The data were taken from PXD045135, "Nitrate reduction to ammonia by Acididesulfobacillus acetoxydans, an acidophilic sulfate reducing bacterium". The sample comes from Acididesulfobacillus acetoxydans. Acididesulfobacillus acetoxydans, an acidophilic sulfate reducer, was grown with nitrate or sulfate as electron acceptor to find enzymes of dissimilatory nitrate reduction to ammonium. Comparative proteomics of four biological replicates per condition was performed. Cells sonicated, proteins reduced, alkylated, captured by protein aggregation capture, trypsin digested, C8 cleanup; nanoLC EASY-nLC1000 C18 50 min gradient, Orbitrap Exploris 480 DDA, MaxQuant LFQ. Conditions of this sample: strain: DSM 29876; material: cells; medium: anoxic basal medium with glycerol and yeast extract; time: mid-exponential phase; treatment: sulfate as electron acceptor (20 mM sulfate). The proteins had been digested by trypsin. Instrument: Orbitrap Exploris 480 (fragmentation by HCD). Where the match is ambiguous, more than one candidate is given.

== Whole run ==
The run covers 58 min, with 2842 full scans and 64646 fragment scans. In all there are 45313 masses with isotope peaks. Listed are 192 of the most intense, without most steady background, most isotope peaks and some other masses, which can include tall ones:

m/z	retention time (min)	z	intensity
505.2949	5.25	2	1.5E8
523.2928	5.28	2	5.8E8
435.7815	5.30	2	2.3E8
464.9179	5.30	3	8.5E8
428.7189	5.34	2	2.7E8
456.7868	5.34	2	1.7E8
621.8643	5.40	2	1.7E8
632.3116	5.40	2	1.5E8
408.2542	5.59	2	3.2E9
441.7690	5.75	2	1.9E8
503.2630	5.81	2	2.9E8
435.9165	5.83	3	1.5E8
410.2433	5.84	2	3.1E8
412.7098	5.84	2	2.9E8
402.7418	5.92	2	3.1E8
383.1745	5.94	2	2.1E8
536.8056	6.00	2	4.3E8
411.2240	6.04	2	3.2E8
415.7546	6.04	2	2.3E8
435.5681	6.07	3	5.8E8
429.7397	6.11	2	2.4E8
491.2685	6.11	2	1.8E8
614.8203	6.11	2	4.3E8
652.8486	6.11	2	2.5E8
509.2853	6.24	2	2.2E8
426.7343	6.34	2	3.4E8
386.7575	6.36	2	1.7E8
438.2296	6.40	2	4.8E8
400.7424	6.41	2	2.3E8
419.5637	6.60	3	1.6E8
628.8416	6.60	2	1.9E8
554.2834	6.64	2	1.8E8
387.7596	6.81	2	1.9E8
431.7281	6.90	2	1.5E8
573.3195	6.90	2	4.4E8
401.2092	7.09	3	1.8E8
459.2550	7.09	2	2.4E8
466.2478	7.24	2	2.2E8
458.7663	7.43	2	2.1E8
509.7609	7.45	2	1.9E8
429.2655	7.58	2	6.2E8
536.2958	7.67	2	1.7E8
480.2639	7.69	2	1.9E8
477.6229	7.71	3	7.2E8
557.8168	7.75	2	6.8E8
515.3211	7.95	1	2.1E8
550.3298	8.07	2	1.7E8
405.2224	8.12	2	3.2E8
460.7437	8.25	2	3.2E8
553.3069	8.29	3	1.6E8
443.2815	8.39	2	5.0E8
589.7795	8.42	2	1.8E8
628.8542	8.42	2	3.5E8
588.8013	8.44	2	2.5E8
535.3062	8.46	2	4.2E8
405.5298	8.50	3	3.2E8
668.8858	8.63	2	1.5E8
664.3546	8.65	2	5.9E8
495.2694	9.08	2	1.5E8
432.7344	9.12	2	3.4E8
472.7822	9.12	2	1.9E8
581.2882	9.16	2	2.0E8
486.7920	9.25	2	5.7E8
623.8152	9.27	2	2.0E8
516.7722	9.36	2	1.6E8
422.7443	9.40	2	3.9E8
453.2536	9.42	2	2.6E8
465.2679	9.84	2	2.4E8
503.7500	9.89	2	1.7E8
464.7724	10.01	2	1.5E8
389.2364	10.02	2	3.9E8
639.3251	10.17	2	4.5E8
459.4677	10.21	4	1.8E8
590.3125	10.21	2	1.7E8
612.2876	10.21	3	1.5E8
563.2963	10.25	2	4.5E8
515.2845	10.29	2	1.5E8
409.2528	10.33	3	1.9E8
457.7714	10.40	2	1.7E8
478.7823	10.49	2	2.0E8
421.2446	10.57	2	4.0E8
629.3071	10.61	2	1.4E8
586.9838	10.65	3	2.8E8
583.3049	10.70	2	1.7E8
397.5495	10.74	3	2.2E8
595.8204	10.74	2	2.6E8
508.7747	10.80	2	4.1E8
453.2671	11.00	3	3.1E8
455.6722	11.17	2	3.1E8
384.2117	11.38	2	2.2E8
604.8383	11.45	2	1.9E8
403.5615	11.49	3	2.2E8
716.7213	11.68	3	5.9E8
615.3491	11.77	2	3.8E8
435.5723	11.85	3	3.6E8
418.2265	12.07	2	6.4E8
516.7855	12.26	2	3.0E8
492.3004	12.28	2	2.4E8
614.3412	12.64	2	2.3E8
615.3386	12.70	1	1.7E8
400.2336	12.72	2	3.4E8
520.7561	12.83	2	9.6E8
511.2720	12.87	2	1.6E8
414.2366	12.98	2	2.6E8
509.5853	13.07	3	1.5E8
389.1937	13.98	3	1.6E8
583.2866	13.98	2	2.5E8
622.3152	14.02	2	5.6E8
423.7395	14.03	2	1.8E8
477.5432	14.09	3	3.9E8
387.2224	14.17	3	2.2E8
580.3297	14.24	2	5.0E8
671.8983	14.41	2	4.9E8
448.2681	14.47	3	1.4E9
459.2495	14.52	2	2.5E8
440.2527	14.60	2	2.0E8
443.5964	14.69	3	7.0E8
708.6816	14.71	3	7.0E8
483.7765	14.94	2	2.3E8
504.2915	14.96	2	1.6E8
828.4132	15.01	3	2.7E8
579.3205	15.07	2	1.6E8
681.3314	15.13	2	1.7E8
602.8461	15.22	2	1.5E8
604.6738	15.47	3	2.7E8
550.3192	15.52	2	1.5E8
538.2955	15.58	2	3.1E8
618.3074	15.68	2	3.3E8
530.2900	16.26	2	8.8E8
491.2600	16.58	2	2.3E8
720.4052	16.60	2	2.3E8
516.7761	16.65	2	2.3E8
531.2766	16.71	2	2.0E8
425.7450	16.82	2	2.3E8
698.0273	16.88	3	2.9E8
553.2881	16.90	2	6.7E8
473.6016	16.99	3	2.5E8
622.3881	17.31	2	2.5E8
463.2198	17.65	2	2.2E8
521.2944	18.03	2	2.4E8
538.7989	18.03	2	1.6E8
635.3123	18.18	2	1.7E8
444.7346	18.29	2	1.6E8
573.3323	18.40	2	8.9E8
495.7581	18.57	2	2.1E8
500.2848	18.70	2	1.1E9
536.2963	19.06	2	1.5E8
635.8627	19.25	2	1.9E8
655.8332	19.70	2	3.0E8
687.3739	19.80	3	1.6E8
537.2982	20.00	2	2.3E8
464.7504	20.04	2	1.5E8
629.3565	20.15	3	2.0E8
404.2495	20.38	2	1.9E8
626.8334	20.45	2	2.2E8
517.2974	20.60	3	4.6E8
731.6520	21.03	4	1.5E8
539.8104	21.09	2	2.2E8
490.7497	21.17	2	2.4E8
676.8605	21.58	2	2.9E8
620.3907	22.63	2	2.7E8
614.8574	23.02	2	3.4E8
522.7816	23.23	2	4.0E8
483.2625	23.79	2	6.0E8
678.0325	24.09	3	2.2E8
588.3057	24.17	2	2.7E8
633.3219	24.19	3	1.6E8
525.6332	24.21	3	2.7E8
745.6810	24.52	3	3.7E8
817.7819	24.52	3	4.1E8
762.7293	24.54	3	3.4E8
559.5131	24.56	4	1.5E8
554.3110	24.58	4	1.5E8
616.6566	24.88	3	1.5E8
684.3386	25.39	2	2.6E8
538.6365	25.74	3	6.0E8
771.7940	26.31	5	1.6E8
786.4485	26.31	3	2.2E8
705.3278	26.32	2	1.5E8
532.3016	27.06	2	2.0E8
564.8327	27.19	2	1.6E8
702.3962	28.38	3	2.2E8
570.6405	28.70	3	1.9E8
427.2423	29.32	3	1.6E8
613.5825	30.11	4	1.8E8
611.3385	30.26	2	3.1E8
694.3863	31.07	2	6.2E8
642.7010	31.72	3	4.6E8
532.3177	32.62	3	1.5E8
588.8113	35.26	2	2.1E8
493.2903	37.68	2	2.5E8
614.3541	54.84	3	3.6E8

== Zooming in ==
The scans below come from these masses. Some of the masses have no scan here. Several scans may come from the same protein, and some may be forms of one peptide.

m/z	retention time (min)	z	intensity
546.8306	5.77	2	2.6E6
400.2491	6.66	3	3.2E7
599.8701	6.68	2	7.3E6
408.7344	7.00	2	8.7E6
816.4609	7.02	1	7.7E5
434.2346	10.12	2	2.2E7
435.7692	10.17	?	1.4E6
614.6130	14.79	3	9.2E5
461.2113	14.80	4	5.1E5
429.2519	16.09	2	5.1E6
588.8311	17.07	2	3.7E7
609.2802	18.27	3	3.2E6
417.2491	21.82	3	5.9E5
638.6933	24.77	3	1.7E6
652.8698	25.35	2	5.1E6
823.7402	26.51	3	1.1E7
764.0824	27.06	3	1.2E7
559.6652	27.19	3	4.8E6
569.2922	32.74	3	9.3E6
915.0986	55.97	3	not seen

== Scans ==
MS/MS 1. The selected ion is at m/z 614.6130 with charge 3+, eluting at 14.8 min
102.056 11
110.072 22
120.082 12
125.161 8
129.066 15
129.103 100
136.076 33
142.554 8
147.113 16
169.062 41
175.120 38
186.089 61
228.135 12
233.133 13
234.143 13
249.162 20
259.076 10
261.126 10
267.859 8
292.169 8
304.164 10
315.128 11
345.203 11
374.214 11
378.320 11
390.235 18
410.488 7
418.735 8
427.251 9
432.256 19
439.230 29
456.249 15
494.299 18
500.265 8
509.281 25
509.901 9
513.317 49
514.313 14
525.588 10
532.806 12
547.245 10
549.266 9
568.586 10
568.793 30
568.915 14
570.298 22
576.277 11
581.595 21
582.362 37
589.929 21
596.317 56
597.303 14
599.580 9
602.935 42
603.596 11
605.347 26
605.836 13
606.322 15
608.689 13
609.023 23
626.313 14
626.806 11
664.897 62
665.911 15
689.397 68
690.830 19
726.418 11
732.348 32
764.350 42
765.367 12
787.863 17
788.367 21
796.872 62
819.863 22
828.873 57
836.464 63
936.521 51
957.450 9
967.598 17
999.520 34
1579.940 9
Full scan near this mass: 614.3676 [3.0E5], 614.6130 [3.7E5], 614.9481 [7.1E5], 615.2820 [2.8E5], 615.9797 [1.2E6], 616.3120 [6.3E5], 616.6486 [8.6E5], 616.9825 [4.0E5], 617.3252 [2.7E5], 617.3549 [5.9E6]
Call: GQEM[Oxidation]EDHYFGSLKER (0.99)
Ions assigned:
E immonium	102.056
H immonium	110.072
F immonium	120.082
Y immonium	136.076
b2-NH3	169.062
y1	175.120
b2	186.089
y2	304.164
b3	315.128
y6^2	345.203
y7^2	418.735
y3	432.256
y8^2	500.265
y12^3	509.901
y9^2	568.793
y10^2	626.313
y6	689.397
y11^2	690.830
y12-CH4SO^2	732.348
y12^2	764.350
y13-CH4SO^2	796.872
y13-H2O^2	819.863
y13^2	828.873
y7	836.464
y8	999.520

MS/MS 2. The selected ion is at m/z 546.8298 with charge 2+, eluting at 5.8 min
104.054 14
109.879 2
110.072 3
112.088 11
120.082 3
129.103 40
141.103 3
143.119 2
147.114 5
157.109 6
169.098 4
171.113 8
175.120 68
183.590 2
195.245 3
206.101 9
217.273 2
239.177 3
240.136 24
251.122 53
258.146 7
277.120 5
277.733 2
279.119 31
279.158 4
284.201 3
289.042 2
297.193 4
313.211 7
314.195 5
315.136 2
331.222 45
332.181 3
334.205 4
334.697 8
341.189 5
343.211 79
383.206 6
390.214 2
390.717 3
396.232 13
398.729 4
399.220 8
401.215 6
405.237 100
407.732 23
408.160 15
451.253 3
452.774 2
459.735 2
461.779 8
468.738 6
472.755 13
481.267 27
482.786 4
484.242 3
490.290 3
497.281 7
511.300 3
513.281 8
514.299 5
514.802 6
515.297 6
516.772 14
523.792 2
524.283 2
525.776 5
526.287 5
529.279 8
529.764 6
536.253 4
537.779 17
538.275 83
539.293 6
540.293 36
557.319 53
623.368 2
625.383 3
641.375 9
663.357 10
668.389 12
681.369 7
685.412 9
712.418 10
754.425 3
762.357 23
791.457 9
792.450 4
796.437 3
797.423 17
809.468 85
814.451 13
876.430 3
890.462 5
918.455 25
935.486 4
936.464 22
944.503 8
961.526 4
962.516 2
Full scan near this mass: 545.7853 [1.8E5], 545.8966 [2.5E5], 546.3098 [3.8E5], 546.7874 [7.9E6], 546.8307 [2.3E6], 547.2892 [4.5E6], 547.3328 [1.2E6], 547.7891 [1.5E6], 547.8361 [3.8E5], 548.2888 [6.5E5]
Call: LGIPAKTQHK (0.90)
Ions assigned:
H immonium	110.072
y1-H2O	129.103
a2	143.119
y1	147.114
b2	171.113
b3	284.201
int PAK	297.193
y7-H2O^2	396.232
y7^2	405.237
y8-H2O^2	452.774
y8^2	461.779
y9^2	490.290
y4	513.281
y5-H2O	623.368
y5	641.375
int PAKTQH	663.357
y6	712.418
y7-H2O	791.457
y7-NH3	792.450
y7	809.468

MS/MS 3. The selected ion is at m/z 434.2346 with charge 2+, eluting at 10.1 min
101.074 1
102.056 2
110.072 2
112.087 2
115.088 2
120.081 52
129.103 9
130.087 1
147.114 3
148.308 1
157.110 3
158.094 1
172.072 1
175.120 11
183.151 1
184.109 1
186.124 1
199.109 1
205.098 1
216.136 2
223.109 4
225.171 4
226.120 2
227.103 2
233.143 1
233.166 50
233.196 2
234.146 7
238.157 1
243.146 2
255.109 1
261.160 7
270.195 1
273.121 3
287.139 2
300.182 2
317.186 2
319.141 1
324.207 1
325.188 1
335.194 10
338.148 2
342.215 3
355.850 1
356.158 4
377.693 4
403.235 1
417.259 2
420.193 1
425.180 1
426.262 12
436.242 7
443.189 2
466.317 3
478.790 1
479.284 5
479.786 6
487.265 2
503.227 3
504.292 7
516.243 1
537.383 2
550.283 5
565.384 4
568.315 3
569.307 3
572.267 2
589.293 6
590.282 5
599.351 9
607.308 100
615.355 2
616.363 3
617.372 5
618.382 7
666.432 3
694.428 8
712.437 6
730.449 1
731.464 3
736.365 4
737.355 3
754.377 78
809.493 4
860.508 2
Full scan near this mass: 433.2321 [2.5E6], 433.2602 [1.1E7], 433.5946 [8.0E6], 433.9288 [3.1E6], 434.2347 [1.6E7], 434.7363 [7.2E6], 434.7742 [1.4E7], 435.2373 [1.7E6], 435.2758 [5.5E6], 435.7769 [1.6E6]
Call: LFGNTTSK (0.99)
Ions assigned:
F immonium	120.081
y1-H2O	129.103
y1-NH3	130.087
y1	147.114
int GN	172.072
int FG	205.098
y2-H2O	216.136
a2	233.166
y2	234.146
int GNT-H2O	255.109
b2	261.160
int GNT	273.121
y3-H2O	317.186
int FGN	319.141
y3	335.194
y7^2	377.693
int FGNT	420.193
y4	436.242
b5-NH3	516.243
y5	550.283
y6-H2O	589.293
y6-NH3	590.282
y6	607.308
y7-H2O	736.365
y7-NH3	737.355
y7	754.377
Probable second peptide in the scan: NKVPEILSNKR, charge 3, m/z 433.26; its peaks: y1 175.120, b2 243.146, b3 342.215, y3 417.259, y4 504.292, b5 568.315, y5 617.372

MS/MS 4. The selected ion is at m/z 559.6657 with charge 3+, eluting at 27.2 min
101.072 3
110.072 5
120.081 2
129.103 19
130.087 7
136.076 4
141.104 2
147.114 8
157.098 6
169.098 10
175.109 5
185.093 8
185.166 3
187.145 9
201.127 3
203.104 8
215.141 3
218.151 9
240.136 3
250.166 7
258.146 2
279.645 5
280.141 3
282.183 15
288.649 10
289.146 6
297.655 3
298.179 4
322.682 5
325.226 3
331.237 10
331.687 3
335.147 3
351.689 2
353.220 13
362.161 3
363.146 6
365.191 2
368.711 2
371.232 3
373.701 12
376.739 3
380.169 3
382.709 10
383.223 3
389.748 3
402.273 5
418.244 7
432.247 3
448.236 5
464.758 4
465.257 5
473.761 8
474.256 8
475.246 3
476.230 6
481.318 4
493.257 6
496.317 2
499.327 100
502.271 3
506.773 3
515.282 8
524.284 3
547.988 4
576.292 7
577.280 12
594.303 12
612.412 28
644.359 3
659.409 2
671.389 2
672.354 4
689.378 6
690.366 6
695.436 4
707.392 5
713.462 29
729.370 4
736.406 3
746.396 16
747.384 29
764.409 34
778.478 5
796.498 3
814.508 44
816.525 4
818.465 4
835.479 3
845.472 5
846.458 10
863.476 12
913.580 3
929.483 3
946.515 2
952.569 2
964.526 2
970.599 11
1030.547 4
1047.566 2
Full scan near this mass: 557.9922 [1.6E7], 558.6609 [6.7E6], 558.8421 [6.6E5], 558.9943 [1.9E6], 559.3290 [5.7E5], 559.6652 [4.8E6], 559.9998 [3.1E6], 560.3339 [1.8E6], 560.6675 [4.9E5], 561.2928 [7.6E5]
Call: QGGHLTIGVTTLPALAK (0.99)
Ions assigned:
a1	101.072
H immonium	110.072
y1-H2O	129.103
y1-NH3	130.087
int PA-CO	141.104
y1	147.114
int GV	157.098
int PA	169.098
int TT-CO	175.109
int TT-H2O	185.093
int LT-CO	187.145
y2-NH3	201.127
int TT	203.104
int LT	215.141
y2	218.151
int GVT-H2O	240.136
y5^2	250.166
int GVT	258.146
int LPA	282.183
b6-H2O^2	288.649
b6-NH3^2	289.146
b6^2	297.655
y3	331.237
int PALA	353.220
b4-H2O	362.161
b4-NH3	363.146
int TIGV	371.232
b8-H2O^2	373.701
b4	380.169
b8^2	382.709
y4	402.273
b9^2	432.247
a5	465.257
b10-H2O^2	473.761
b10-NH3^2	474.256
b5-H2O	475.246
b5-NH3	476.230
b5	493.257
y5	499.327
b11-H2O^2	524.284
b6-H2O	576.292
b6-NH3	577.280
b6	594.303
y6	612.412
b7-H2O	689.378
b7-NH3	690.366
b7	707.392
y7	713.462
b8-H2O	746.396
b8-NH3	747.384
b8	764.409
y8-H2O	796.498
y8	814.508
a9	835.479
b9-H2O	845.472
b9-NH3	846.458
b9	863.476
y9	913.580
b10-H2O	946.515
b10	964.526
y10	970.599
b11-H2O	1047.566

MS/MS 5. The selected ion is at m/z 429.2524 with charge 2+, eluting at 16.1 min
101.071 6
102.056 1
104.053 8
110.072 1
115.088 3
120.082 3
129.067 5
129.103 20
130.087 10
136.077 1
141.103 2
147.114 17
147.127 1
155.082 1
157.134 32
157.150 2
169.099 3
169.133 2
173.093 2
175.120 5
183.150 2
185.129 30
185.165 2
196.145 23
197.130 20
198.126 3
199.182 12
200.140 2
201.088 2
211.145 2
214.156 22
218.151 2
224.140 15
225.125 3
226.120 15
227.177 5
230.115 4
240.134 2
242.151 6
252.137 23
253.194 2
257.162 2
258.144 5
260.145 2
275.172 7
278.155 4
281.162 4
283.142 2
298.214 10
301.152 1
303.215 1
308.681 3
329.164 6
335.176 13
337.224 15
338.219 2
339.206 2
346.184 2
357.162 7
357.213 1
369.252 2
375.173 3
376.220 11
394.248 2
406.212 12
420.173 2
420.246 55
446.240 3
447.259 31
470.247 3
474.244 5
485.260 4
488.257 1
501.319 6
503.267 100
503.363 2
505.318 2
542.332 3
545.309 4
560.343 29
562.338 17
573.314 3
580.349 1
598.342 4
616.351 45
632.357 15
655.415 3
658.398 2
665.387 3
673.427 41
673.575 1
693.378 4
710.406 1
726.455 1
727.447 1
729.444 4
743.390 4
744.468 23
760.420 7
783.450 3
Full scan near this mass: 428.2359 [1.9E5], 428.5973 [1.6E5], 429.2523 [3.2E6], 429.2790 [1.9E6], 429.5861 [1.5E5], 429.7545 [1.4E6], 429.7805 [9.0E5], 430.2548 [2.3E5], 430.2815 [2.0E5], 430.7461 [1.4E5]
Call: QILPAGMK (0.99)
Ions assigned:
a1	101.071
M immonium	104.053
int AG	129.067
y1-H2O	129.103
y1-NH3	130.087
int PA-CO	141.103
y1	147.114
int PA	169.099
int LP-CO	183.150
int IL-CO	199.182
int LP	211.145
a2	214.156
b2-H2O	224.140
b2-NH3	225.125
int PAG	226.120
int IL	227.177
b2	242.151
y5^2	252.137
y2-H2O	260.145
y2	278.155
y6^2	308.681
y3	335.176
b3-H2O	337.224
int LPAG	339.206
int PAGM	357.162
y4	406.212
parent-H2O^2	420.246
y5	503.267
b5-H2O	505.318
b6-H2O	562.338
b6	580.349
y6	616.351
b7-H2O	693.378
y7	729.444
Probable second peptide in the scan: LALIATQK, charge 2, m/z 429.28; its peaks: b2 185.129, y2 275.172, b3 298.214, y3 376.220, y4 447.259, y5 560.343, y6 673.427, y7 744.468

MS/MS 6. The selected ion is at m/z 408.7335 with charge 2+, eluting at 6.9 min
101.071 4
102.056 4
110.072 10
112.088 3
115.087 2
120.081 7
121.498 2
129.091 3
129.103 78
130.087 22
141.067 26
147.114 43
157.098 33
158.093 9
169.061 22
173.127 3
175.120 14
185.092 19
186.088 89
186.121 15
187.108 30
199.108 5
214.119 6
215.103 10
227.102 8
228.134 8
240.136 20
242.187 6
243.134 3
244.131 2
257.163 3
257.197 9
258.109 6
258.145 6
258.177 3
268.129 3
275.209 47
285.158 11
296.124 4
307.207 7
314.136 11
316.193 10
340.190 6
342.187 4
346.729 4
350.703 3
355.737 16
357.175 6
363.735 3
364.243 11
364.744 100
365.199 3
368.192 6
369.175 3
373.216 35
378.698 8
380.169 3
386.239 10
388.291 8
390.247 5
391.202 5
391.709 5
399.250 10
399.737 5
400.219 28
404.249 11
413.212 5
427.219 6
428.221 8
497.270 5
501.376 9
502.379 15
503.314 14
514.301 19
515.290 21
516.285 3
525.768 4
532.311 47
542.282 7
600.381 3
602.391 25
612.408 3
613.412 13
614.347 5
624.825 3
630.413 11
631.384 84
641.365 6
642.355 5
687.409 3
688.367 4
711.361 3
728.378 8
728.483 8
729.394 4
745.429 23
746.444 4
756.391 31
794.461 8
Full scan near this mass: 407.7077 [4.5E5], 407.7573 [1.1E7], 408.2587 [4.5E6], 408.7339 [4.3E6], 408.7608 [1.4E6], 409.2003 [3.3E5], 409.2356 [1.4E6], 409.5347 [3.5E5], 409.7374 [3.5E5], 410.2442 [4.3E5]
Call: ANVQEKK (0.99)
Ions assigned:
Q immonium	101.071
E immonium	102.056
y1-H2O	129.103
y1-NH3	130.087
y1	147.114
a2	158.093
b2-NH3	169.061
b2	186.088
int NV	214.119
int VQ	228.134
a3	257.163
y2-H2O	257.197
int QE	258.109
y4-NH3^2	258.145
y2-NH3	258.177
b3-NH3	268.129
y2	275.209
b3	285.158
y5^2	316.193
y6^2	373.216
y3-H2O	386.239
parent-NH3^2	400.219
y3	404.249
b4	413.212
y4-H2O	514.301
y4-NH3	515.290
y4	532.311
y5-NH3	614.347
y5	631.384
y6	745.429

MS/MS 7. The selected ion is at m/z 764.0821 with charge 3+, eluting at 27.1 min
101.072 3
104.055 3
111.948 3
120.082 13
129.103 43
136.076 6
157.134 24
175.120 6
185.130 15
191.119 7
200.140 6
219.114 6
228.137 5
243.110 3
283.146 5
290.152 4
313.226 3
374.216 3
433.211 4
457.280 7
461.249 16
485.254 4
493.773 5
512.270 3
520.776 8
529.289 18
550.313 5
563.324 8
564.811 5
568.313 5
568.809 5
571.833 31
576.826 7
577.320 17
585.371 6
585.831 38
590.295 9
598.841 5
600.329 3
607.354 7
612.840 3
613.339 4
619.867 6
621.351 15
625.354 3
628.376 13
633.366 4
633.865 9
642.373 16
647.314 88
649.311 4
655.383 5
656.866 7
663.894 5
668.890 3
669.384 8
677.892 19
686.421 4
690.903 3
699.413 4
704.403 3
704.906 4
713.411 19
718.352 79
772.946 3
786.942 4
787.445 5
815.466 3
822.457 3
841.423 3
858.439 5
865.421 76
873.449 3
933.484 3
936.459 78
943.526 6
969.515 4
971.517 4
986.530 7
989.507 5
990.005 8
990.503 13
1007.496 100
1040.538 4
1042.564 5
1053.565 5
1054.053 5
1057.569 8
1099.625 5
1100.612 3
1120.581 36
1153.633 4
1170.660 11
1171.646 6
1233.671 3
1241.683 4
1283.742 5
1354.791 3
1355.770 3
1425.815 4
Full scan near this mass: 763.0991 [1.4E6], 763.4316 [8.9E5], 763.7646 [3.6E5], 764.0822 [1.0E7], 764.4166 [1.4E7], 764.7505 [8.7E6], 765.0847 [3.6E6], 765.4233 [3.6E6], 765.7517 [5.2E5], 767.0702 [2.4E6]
Call: ALKGSKTEQNLLAAFAGESQAR (0.99)
Ions assigned:
Q immonium	101.072
F immonium	120.082
a2	157.134
y1	175.120
b2	185.130
int AF-CO	191.119
int NL-CO	200.140
int AF	219.114
int NL	228.137
int QN	243.110
int AAF	290.152
b3	313.226
y3	374.216
y8^2	433.211
b5	457.280
y4	461.249
b10-NH3^2	520.776
b10^2	529.289
b11-H2O^2	576.826
b11-NH3^2	577.320
b6	585.371
b11^2	585.831
y5	590.295
b12-H2O^2	633.366
b12-NH3^2	633.865
b12^2	642.373
y6	647.314
b13-H2O^2	668.890
b13^2	677.892
b7	686.421
b14-H2O^2	704.403
b14-H2O^2 isotope	704.906
b14^2	713.411
y7	718.352
b15^2	786.942
b15^2 isotope	787.445
b8	815.466
b16^2	822.457
y8	865.421
y9	936.459
b9	943.526
y19^2	989.507
y19^2 isotope	990.005
y19^2 2nd isotope	990.503
y10	1007.496
b10-NH3	1040.538
y20^2	1053.565
b10	1057.569
y11	1120.581
b11-NH3	1153.633
b11	1170.660
y12	1233.671
b12	1283.742
b14	1425.815

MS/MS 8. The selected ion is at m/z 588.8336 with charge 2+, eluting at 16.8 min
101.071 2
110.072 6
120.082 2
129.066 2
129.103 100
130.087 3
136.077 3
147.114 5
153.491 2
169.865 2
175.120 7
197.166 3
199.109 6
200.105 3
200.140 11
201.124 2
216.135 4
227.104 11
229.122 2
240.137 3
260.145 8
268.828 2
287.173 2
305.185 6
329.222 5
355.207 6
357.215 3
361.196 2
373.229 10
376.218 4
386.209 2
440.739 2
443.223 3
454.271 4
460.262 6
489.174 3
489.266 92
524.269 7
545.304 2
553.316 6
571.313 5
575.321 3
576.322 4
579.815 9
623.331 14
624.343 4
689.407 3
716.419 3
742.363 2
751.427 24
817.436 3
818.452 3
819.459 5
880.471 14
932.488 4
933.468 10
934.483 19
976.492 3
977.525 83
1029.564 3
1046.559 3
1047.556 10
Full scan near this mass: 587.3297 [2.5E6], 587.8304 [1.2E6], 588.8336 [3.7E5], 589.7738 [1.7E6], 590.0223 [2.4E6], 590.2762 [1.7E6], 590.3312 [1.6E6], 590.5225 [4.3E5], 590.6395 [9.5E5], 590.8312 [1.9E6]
Call: AKPEKVYWR (0.99)
Ions assigned:
Y immonium	136.077
y1	175.120
int PE-CO	199.109
b2	200.140
int PE	227.104
int EKV	357.215
y2	361.196
y5^2	376.218
y6^2	440.739
int PEKV	454.271
y7^2	489.266
y3	524.269
y8^2	553.316
y4	623.331
y5	751.427
y6	880.471
y7	977.525

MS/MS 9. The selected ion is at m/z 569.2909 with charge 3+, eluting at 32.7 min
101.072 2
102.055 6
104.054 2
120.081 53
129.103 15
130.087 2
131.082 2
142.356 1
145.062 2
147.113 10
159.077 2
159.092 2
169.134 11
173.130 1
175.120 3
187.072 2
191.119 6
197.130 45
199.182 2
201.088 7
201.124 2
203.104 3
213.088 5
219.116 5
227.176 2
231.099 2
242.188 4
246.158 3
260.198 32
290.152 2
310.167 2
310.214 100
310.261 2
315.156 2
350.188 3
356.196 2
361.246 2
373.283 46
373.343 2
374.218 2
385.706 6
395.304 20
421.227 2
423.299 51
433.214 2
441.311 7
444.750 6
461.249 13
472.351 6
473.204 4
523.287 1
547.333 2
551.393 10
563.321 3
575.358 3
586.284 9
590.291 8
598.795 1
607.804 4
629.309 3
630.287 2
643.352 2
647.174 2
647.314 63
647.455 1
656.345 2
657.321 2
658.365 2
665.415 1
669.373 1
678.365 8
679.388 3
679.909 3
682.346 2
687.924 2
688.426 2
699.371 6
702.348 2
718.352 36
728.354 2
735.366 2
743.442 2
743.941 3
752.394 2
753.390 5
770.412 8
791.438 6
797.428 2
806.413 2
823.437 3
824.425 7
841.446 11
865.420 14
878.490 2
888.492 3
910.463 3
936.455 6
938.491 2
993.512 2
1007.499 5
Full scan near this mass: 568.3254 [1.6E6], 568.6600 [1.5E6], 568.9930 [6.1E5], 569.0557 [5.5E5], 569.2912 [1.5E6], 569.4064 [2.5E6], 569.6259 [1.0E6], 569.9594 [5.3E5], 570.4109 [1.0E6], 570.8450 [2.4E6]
Against scan 7, this peptide measures about 584.37 Da lighter. The peaks in common include that scan's y4, y5, y6, y7, y8, y8^2, y9 and y10. Shifted by that mass: scan 7's b8 to 231.099 (b2 here), b10 to 473.204 (b4 here), b11 to 586.284 (b5 here), b12 to 699.371 (b6 here), b14 to 841.446 (b8 here).
Call: TEQNLLAAFAGESQAR (0.99)
Ions assigned:
Q immonium	101.072
E immonium	102.055
F immonium	120.081
y1	175.120
a2	203.104
b2-H2O	213.088
b2	231.099
y2	246.158
int AAF	290.152
y6-H2O^2	315.156
int QNL	356.196
y3	374.218
y8^2	433.214
y4	461.249
b4	473.204
b5	586.284
y5	590.291
y6-H2O	629.309
y6-NH3	630.287
y6	647.314
b6-NH3	682.346
b6	699.371
y7	718.352
b7-H2O	752.394
b7	770.412
b8-H2O	823.437
b8-NH3	824.425
b8	841.446
y8	865.420
y9	936.455
y10	1007.499
Probable second peptide in the scan: GSDSIMWTLK, charge 2, m/z 569.29; its peaks: b2 145.062, y1 147.113, y2 260.198, y3 361.246, y5 678.365, y7 878.490, y8 993.512

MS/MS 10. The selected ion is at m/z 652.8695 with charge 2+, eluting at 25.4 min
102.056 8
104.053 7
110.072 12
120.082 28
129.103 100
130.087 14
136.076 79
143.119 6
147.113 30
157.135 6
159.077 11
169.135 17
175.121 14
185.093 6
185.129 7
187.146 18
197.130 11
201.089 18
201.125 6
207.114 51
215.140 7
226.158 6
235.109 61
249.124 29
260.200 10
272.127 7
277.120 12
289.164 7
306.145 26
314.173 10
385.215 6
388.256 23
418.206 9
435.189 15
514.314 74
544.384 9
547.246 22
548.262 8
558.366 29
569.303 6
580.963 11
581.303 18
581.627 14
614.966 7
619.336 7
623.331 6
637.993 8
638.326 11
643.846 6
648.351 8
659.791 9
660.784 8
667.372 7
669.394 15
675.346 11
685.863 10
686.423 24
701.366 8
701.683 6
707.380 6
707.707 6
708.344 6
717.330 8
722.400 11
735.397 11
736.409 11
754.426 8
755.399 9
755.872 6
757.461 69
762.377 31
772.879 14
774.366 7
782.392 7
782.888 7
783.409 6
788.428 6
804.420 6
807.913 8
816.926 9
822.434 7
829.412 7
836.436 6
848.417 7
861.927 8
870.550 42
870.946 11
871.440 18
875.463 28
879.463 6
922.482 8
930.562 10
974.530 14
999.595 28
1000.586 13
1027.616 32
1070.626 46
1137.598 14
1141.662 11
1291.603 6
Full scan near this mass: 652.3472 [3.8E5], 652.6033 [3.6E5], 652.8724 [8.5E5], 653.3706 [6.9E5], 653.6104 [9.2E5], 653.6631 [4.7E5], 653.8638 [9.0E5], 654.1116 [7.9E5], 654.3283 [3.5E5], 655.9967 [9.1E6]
Call: YAAELAQGIGAIK (0.99)
Ions assigned:
E immonium	102.056
y1-H2O	129.103
y1-NH3	130.087
Y immonium	136.076
y1	147.113
a2	207.114
b2	235.109
y2	260.200
int AAE	272.127
b3	306.145
int AEL	314.173
y4	388.256
b4	435.189
y6	558.366
y7-NH3	669.394
y7	686.423
y8	757.461
y9	870.550
y10	999.595
y11	1070.626
y12	1141.662
Probable second peptide in the scan: TGSIKPHTKFSGEVYVLSKEEGGR, charge 4, m/z 652.35; its peaks: b2 159.077, y1 175.121, y3 289.164, y4 418.206, y5 547.246, y6 675.346, y7 762.377, y8 875.463, y9 974.530, y10 1137.598

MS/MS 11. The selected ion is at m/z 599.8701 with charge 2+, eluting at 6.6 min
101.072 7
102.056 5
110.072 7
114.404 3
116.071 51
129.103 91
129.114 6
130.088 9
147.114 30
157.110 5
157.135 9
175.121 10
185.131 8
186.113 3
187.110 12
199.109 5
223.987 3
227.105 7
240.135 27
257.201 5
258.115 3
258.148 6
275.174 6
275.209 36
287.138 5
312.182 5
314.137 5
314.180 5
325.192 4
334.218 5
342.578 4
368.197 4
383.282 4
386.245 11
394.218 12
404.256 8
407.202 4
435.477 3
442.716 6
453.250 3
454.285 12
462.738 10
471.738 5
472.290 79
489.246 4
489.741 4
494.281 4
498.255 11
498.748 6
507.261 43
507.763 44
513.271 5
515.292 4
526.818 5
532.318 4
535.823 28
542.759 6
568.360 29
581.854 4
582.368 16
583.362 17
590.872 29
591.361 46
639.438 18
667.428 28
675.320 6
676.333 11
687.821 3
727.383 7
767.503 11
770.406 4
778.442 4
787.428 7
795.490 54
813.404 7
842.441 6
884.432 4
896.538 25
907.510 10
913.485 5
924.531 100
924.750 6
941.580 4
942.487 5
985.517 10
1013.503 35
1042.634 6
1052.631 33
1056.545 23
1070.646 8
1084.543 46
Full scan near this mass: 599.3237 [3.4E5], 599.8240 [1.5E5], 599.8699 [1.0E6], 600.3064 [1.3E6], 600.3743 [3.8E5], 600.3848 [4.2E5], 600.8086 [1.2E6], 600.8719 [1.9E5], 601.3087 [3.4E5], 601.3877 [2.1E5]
Relative to scan 6, this peptide measures about 382.27 Da heavier. Recurring here: scan 6's y1, y2, y3 and y4. Shifted by that mass: that scan's b2 to 568.360 (b5 here), b3 to 667.428 (b6 here), b4 to 795.490 (b7 here).
Call: RLLANVQEKK (0.99)
Ions assigned:
Q immonium	101.072
E immonium	102.056
y1-H2O	129.103
a1	129.114
y1-NH3	130.088
y1	147.114
y2-H2O	257.201
y2	275.209
b6^2	334.218
b3	383.282
y3-H2O	386.245
y3	404.256
y4-NH3	515.292
b9^2	526.818
y4	532.318
b5	568.360
parent-H2O^2	590.872
parent-NH3^2	591.361
a6	639.438
b6	667.428
b7	795.490
a8	896.538
b8-NH3	907.510
b8	924.531
y9	1042.634
b9	1052.631
Probable second peptide in the scan: TGQAPRETTAAP, charge 2, m/z 600.31; its peaks: y1 116.071, y2 187.110, y3 258.148, b3 287.138, y8 842.441, y9 913.485, b10 1013.503, b11 1084.543

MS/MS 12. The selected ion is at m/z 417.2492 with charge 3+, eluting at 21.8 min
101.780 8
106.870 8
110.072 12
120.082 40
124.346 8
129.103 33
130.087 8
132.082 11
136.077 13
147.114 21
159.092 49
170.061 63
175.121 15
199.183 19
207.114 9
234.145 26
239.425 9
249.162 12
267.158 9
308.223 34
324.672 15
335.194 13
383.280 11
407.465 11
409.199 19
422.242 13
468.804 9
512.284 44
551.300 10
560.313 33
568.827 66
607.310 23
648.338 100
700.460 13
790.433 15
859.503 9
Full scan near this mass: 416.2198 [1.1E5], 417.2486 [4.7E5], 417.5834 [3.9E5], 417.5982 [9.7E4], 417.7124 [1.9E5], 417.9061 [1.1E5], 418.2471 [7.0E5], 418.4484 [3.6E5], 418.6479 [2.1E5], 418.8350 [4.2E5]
Relative to scan 3, the neutral mass is about 382.27 Da heavier. Shared peaks include scan 3's y1, y2, y3 and y6. Shifted by that mass, divided by the ion's charge: that scan's y7^2 to 568.827 (y10^2 here).
Call: LLRLFGNTTSK (0.99)
Ions assigned:
F immonium	120.082
y1-H2O	129.103
y1-NH3	130.087
y1	147.114
a2	199.183
y2	234.145
y3	335.194
b3	383.280
y9^2	512.284
y10-NH3^2	560.313
y10^2	568.827
y6	607.310
b6	700.460

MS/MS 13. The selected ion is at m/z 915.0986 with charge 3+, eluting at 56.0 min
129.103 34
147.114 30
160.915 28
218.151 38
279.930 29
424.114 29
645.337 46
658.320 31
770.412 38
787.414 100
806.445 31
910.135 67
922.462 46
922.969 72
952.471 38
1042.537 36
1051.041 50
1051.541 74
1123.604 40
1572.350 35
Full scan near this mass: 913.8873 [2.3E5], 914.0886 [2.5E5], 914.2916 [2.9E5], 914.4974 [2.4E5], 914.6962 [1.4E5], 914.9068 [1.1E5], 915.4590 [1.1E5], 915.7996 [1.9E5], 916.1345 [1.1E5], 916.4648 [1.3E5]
Call: no confident match

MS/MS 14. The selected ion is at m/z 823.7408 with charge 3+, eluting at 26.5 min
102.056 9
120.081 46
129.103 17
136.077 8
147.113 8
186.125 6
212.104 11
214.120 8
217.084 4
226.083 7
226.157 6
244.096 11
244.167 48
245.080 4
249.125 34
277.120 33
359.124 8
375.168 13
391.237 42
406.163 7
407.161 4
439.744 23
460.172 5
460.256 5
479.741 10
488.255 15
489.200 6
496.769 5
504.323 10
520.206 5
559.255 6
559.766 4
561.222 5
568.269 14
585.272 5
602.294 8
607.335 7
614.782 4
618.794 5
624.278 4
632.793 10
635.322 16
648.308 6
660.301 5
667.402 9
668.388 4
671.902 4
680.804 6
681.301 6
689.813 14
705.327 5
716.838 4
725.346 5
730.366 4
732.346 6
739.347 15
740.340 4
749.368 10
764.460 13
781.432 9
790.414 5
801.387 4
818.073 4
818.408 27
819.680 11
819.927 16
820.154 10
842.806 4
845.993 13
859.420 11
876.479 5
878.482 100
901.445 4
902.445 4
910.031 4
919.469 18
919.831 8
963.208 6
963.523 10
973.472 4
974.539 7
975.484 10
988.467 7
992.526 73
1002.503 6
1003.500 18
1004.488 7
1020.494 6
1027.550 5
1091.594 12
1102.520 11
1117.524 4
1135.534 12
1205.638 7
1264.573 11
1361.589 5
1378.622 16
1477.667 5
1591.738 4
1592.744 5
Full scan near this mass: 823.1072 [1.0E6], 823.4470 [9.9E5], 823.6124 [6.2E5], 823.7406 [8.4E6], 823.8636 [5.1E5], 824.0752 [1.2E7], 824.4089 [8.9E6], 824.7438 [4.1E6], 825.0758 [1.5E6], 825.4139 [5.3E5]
Call: M[Oxidation]KDM[Oxidation]ARAWIENVLDAVAANYR (0.45); alternatively M[Oxidation]KDM[Oxidation]ARAWIEVNLDAVAANYR (0.15); alternatively something unlisted (0.40)
Ions assigned, assuming the first:
E immonium	102.056
Y immonium	136.077
y9-NH3^2	488.255
y9^2	496.769
b9-NH3^2	559.766
b9^2	568.269
b10-NH3^2	624.278
b10^2	632.793
b11-H2O^2	680.804
b11-NH3^2	681.301
b11^2	689.813
b12^2	739.347
parent-NH3^3	818.073
y9-NH3	975.484
y9	992.526
y10	1091.594
b9-H2O	1117.524
b9	1135.534
y11	1205.638
b10	1264.573
b11-NH3	1361.589
b11	1378.622
b12	1477.667

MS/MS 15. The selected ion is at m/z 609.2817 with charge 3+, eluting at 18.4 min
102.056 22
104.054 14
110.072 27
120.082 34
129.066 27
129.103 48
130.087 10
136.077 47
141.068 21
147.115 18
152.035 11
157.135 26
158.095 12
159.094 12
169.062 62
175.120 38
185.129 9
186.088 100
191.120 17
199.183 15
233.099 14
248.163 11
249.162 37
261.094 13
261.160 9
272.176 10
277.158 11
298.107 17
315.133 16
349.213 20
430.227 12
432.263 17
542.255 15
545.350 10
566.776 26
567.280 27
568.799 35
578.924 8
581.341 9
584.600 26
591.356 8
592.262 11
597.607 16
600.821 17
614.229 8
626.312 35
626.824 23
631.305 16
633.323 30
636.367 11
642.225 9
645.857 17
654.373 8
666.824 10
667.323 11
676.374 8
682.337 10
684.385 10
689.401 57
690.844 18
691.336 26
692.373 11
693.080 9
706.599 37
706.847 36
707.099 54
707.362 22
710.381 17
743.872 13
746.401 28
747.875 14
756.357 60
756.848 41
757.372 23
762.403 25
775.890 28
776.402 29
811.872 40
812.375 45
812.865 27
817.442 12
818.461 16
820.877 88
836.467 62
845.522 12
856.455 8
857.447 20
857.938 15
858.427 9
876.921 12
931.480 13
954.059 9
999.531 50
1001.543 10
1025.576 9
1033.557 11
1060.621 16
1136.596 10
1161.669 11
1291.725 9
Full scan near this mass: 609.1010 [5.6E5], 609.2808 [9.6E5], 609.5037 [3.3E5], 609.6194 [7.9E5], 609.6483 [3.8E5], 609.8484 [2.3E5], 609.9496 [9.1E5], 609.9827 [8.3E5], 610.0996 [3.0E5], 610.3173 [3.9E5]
Compared with scan 1, this peptide measures about 15.99 Da lighter. Recurring here: scan 1's y1, y3, y6, y7, y8, y9^2, y10^2 and y11^2. Shifted by that mass, divided by the ion's charge: scan 1's y12^2 to 756.357, y13^2 to 820.877.
Call: GQEMEDHYFGSLKER (0.99)
Ions assigned:
E immonium	102.056
M immonium	104.054
H immonium	110.072
F immonium	120.082
Y immonium	136.077
a2	158.095
b2-NH3	169.062
y1	175.120
b2	186.088
int EM-CO	233.099
int EM	261.094
b3-NH3	298.107
b3	315.133
y3	432.263
y4	545.350
y9^2	568.799
y10^2	626.312
y6	689.401
y11^2	690.844
y12^2	756.357
y13-H2O^2	811.872
y13-NH3^2	812.375
y7-H2O	818.461
y13^2	820.877
y7	836.467
y8	999.531
y9	1136.596

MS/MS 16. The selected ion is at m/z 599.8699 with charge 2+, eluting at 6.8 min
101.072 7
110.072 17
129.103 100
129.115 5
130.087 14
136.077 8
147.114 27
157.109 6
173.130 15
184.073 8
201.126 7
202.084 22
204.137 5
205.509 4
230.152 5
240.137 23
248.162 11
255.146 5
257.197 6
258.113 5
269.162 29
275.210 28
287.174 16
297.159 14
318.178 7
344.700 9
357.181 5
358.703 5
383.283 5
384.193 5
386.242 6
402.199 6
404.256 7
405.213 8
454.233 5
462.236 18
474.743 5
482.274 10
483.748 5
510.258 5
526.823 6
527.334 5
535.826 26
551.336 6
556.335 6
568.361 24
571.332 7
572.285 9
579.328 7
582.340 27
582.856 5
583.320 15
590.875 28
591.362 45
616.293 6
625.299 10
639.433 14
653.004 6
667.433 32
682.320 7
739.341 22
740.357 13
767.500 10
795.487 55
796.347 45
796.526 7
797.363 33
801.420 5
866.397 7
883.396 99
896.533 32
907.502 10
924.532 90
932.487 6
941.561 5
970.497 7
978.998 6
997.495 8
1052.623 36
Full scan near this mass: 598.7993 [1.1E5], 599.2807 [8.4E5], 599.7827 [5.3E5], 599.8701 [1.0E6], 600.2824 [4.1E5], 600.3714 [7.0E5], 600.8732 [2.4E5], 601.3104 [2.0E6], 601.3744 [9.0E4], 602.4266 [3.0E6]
Same precursor as scan 11 and at about the same time. Recurring here: scan 11's b6, b7, b8, b9, b9^2, y1, y2 and y3.
Call: RLLANVQEKK (0.99)
Ions assigned:
Q immonium	101.072
y1-H2O	129.103
a1	129.115
y1-NH3	130.087
y1	147.114
y2-H2O	257.197
y2	275.210
int VQE	357.181
b3	383.283
y3-H2O	386.242
y3	404.256
b9^2	526.823
b5-NH3	551.336
b5	568.361
parent-H2O^2	590.875
parent-NH3^2	591.362
a6	639.433
b6	667.433
a7	767.500
b7	795.487
a8	896.533
b8-NH3	907.502
b8	924.532
b9	1052.623
Probable second peptide in the scan: GGSISGGGYGSGGGK, charge 2, m/z 599.28; its peaks: b3 202.084, y2 204.137, y4 318.178, b5 402.199, y5 405.213, y6 462.236, y7 625.299, y8 682.320, y9 739.341, y11 883.396

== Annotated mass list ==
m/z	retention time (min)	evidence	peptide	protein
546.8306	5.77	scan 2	LGIPAKTQHK	Glutamate-ammonia ligase (A0A8S0WND1)
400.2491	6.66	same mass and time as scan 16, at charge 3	RLLANVQEKK	Ferritin- like diiron domain protein (A0A8S0WWG6)
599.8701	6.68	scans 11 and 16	RLLANVQEKK	Ferritin- like diiron domain protein (A0A8S0WWG6)
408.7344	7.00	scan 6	ANVQEKK	Ferritin- like diiron domain protein (A0A8S0WWG6)
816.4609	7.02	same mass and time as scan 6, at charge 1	ANVQEKK	Ferritin- like diiron domain protein (A0A8S0WWG6)
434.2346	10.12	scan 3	LFGNTTSK	Glutamate-ammonia ligase (A0A8S0WND1)
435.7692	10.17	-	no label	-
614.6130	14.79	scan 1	GQEM[Oxidation]EDHYFGSLKER	Glutamate-ammonia ligase (A0A8S0WND1)
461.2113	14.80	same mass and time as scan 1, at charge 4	GQEM[Oxidation]EDHYFGSLKER	Glutamate-ammonia ligase (A0A8S0WND1)
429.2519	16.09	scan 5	QILPAGMK	Glutamate-ammonia ligase (A0A8S0WND1)
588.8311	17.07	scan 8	AKPEKVYWR	Ferritin- like diiron domain protein (A0A8S0WWG6)
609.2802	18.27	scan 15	GQEMEDHYFGSLKER	Glutamate-ammonia ligase (A0A8S0WND1)
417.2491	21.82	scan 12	LLRLFGNTTSK	Glutamate-ammonia ligase (A0A8S0WND1)
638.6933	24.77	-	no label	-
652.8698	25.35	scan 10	YAAELAQGIGAIK	Glutamate-ammonia ligase (A0A8S0WND1)
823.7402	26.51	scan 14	M[Oxidation]KDM[Oxidation]ARAWIENVLDAVAANYR (only a guess)	-
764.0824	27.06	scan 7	ALKGSKTEQNLLAAFAGESQAR	Ferritin- like diiron domain protein (A0A8S0WWG6)
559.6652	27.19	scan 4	QGGHLTIGVTTLPALAK	Glutamate-ammonia ligase (A0A8S0WND1)
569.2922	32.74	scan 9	TEQNLLAAFAGESQAR	Ferritin- like diiron domain protein (A0A8S0WWG6)
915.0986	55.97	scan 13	no label	-

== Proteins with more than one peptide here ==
- Scans 1, 2, 3, 4, 5, 10, 12 and 15: 7 peptides of Glutamate-ammonia ligase (DEACI_1898, A0A8S0WND1). These scans cover residues 176-186, 227-241, 256-265, 414-430 and 587-607 of its 697 residues.
- Scans 6, 7, 8, 9, 11 and 16: 5 peptides of Ferritin- like diiron domain protein (DEACI_0923, A0A8S0WWG6). These scans cover residues 2-23, 123-132 and 135-143 of its 177 residues.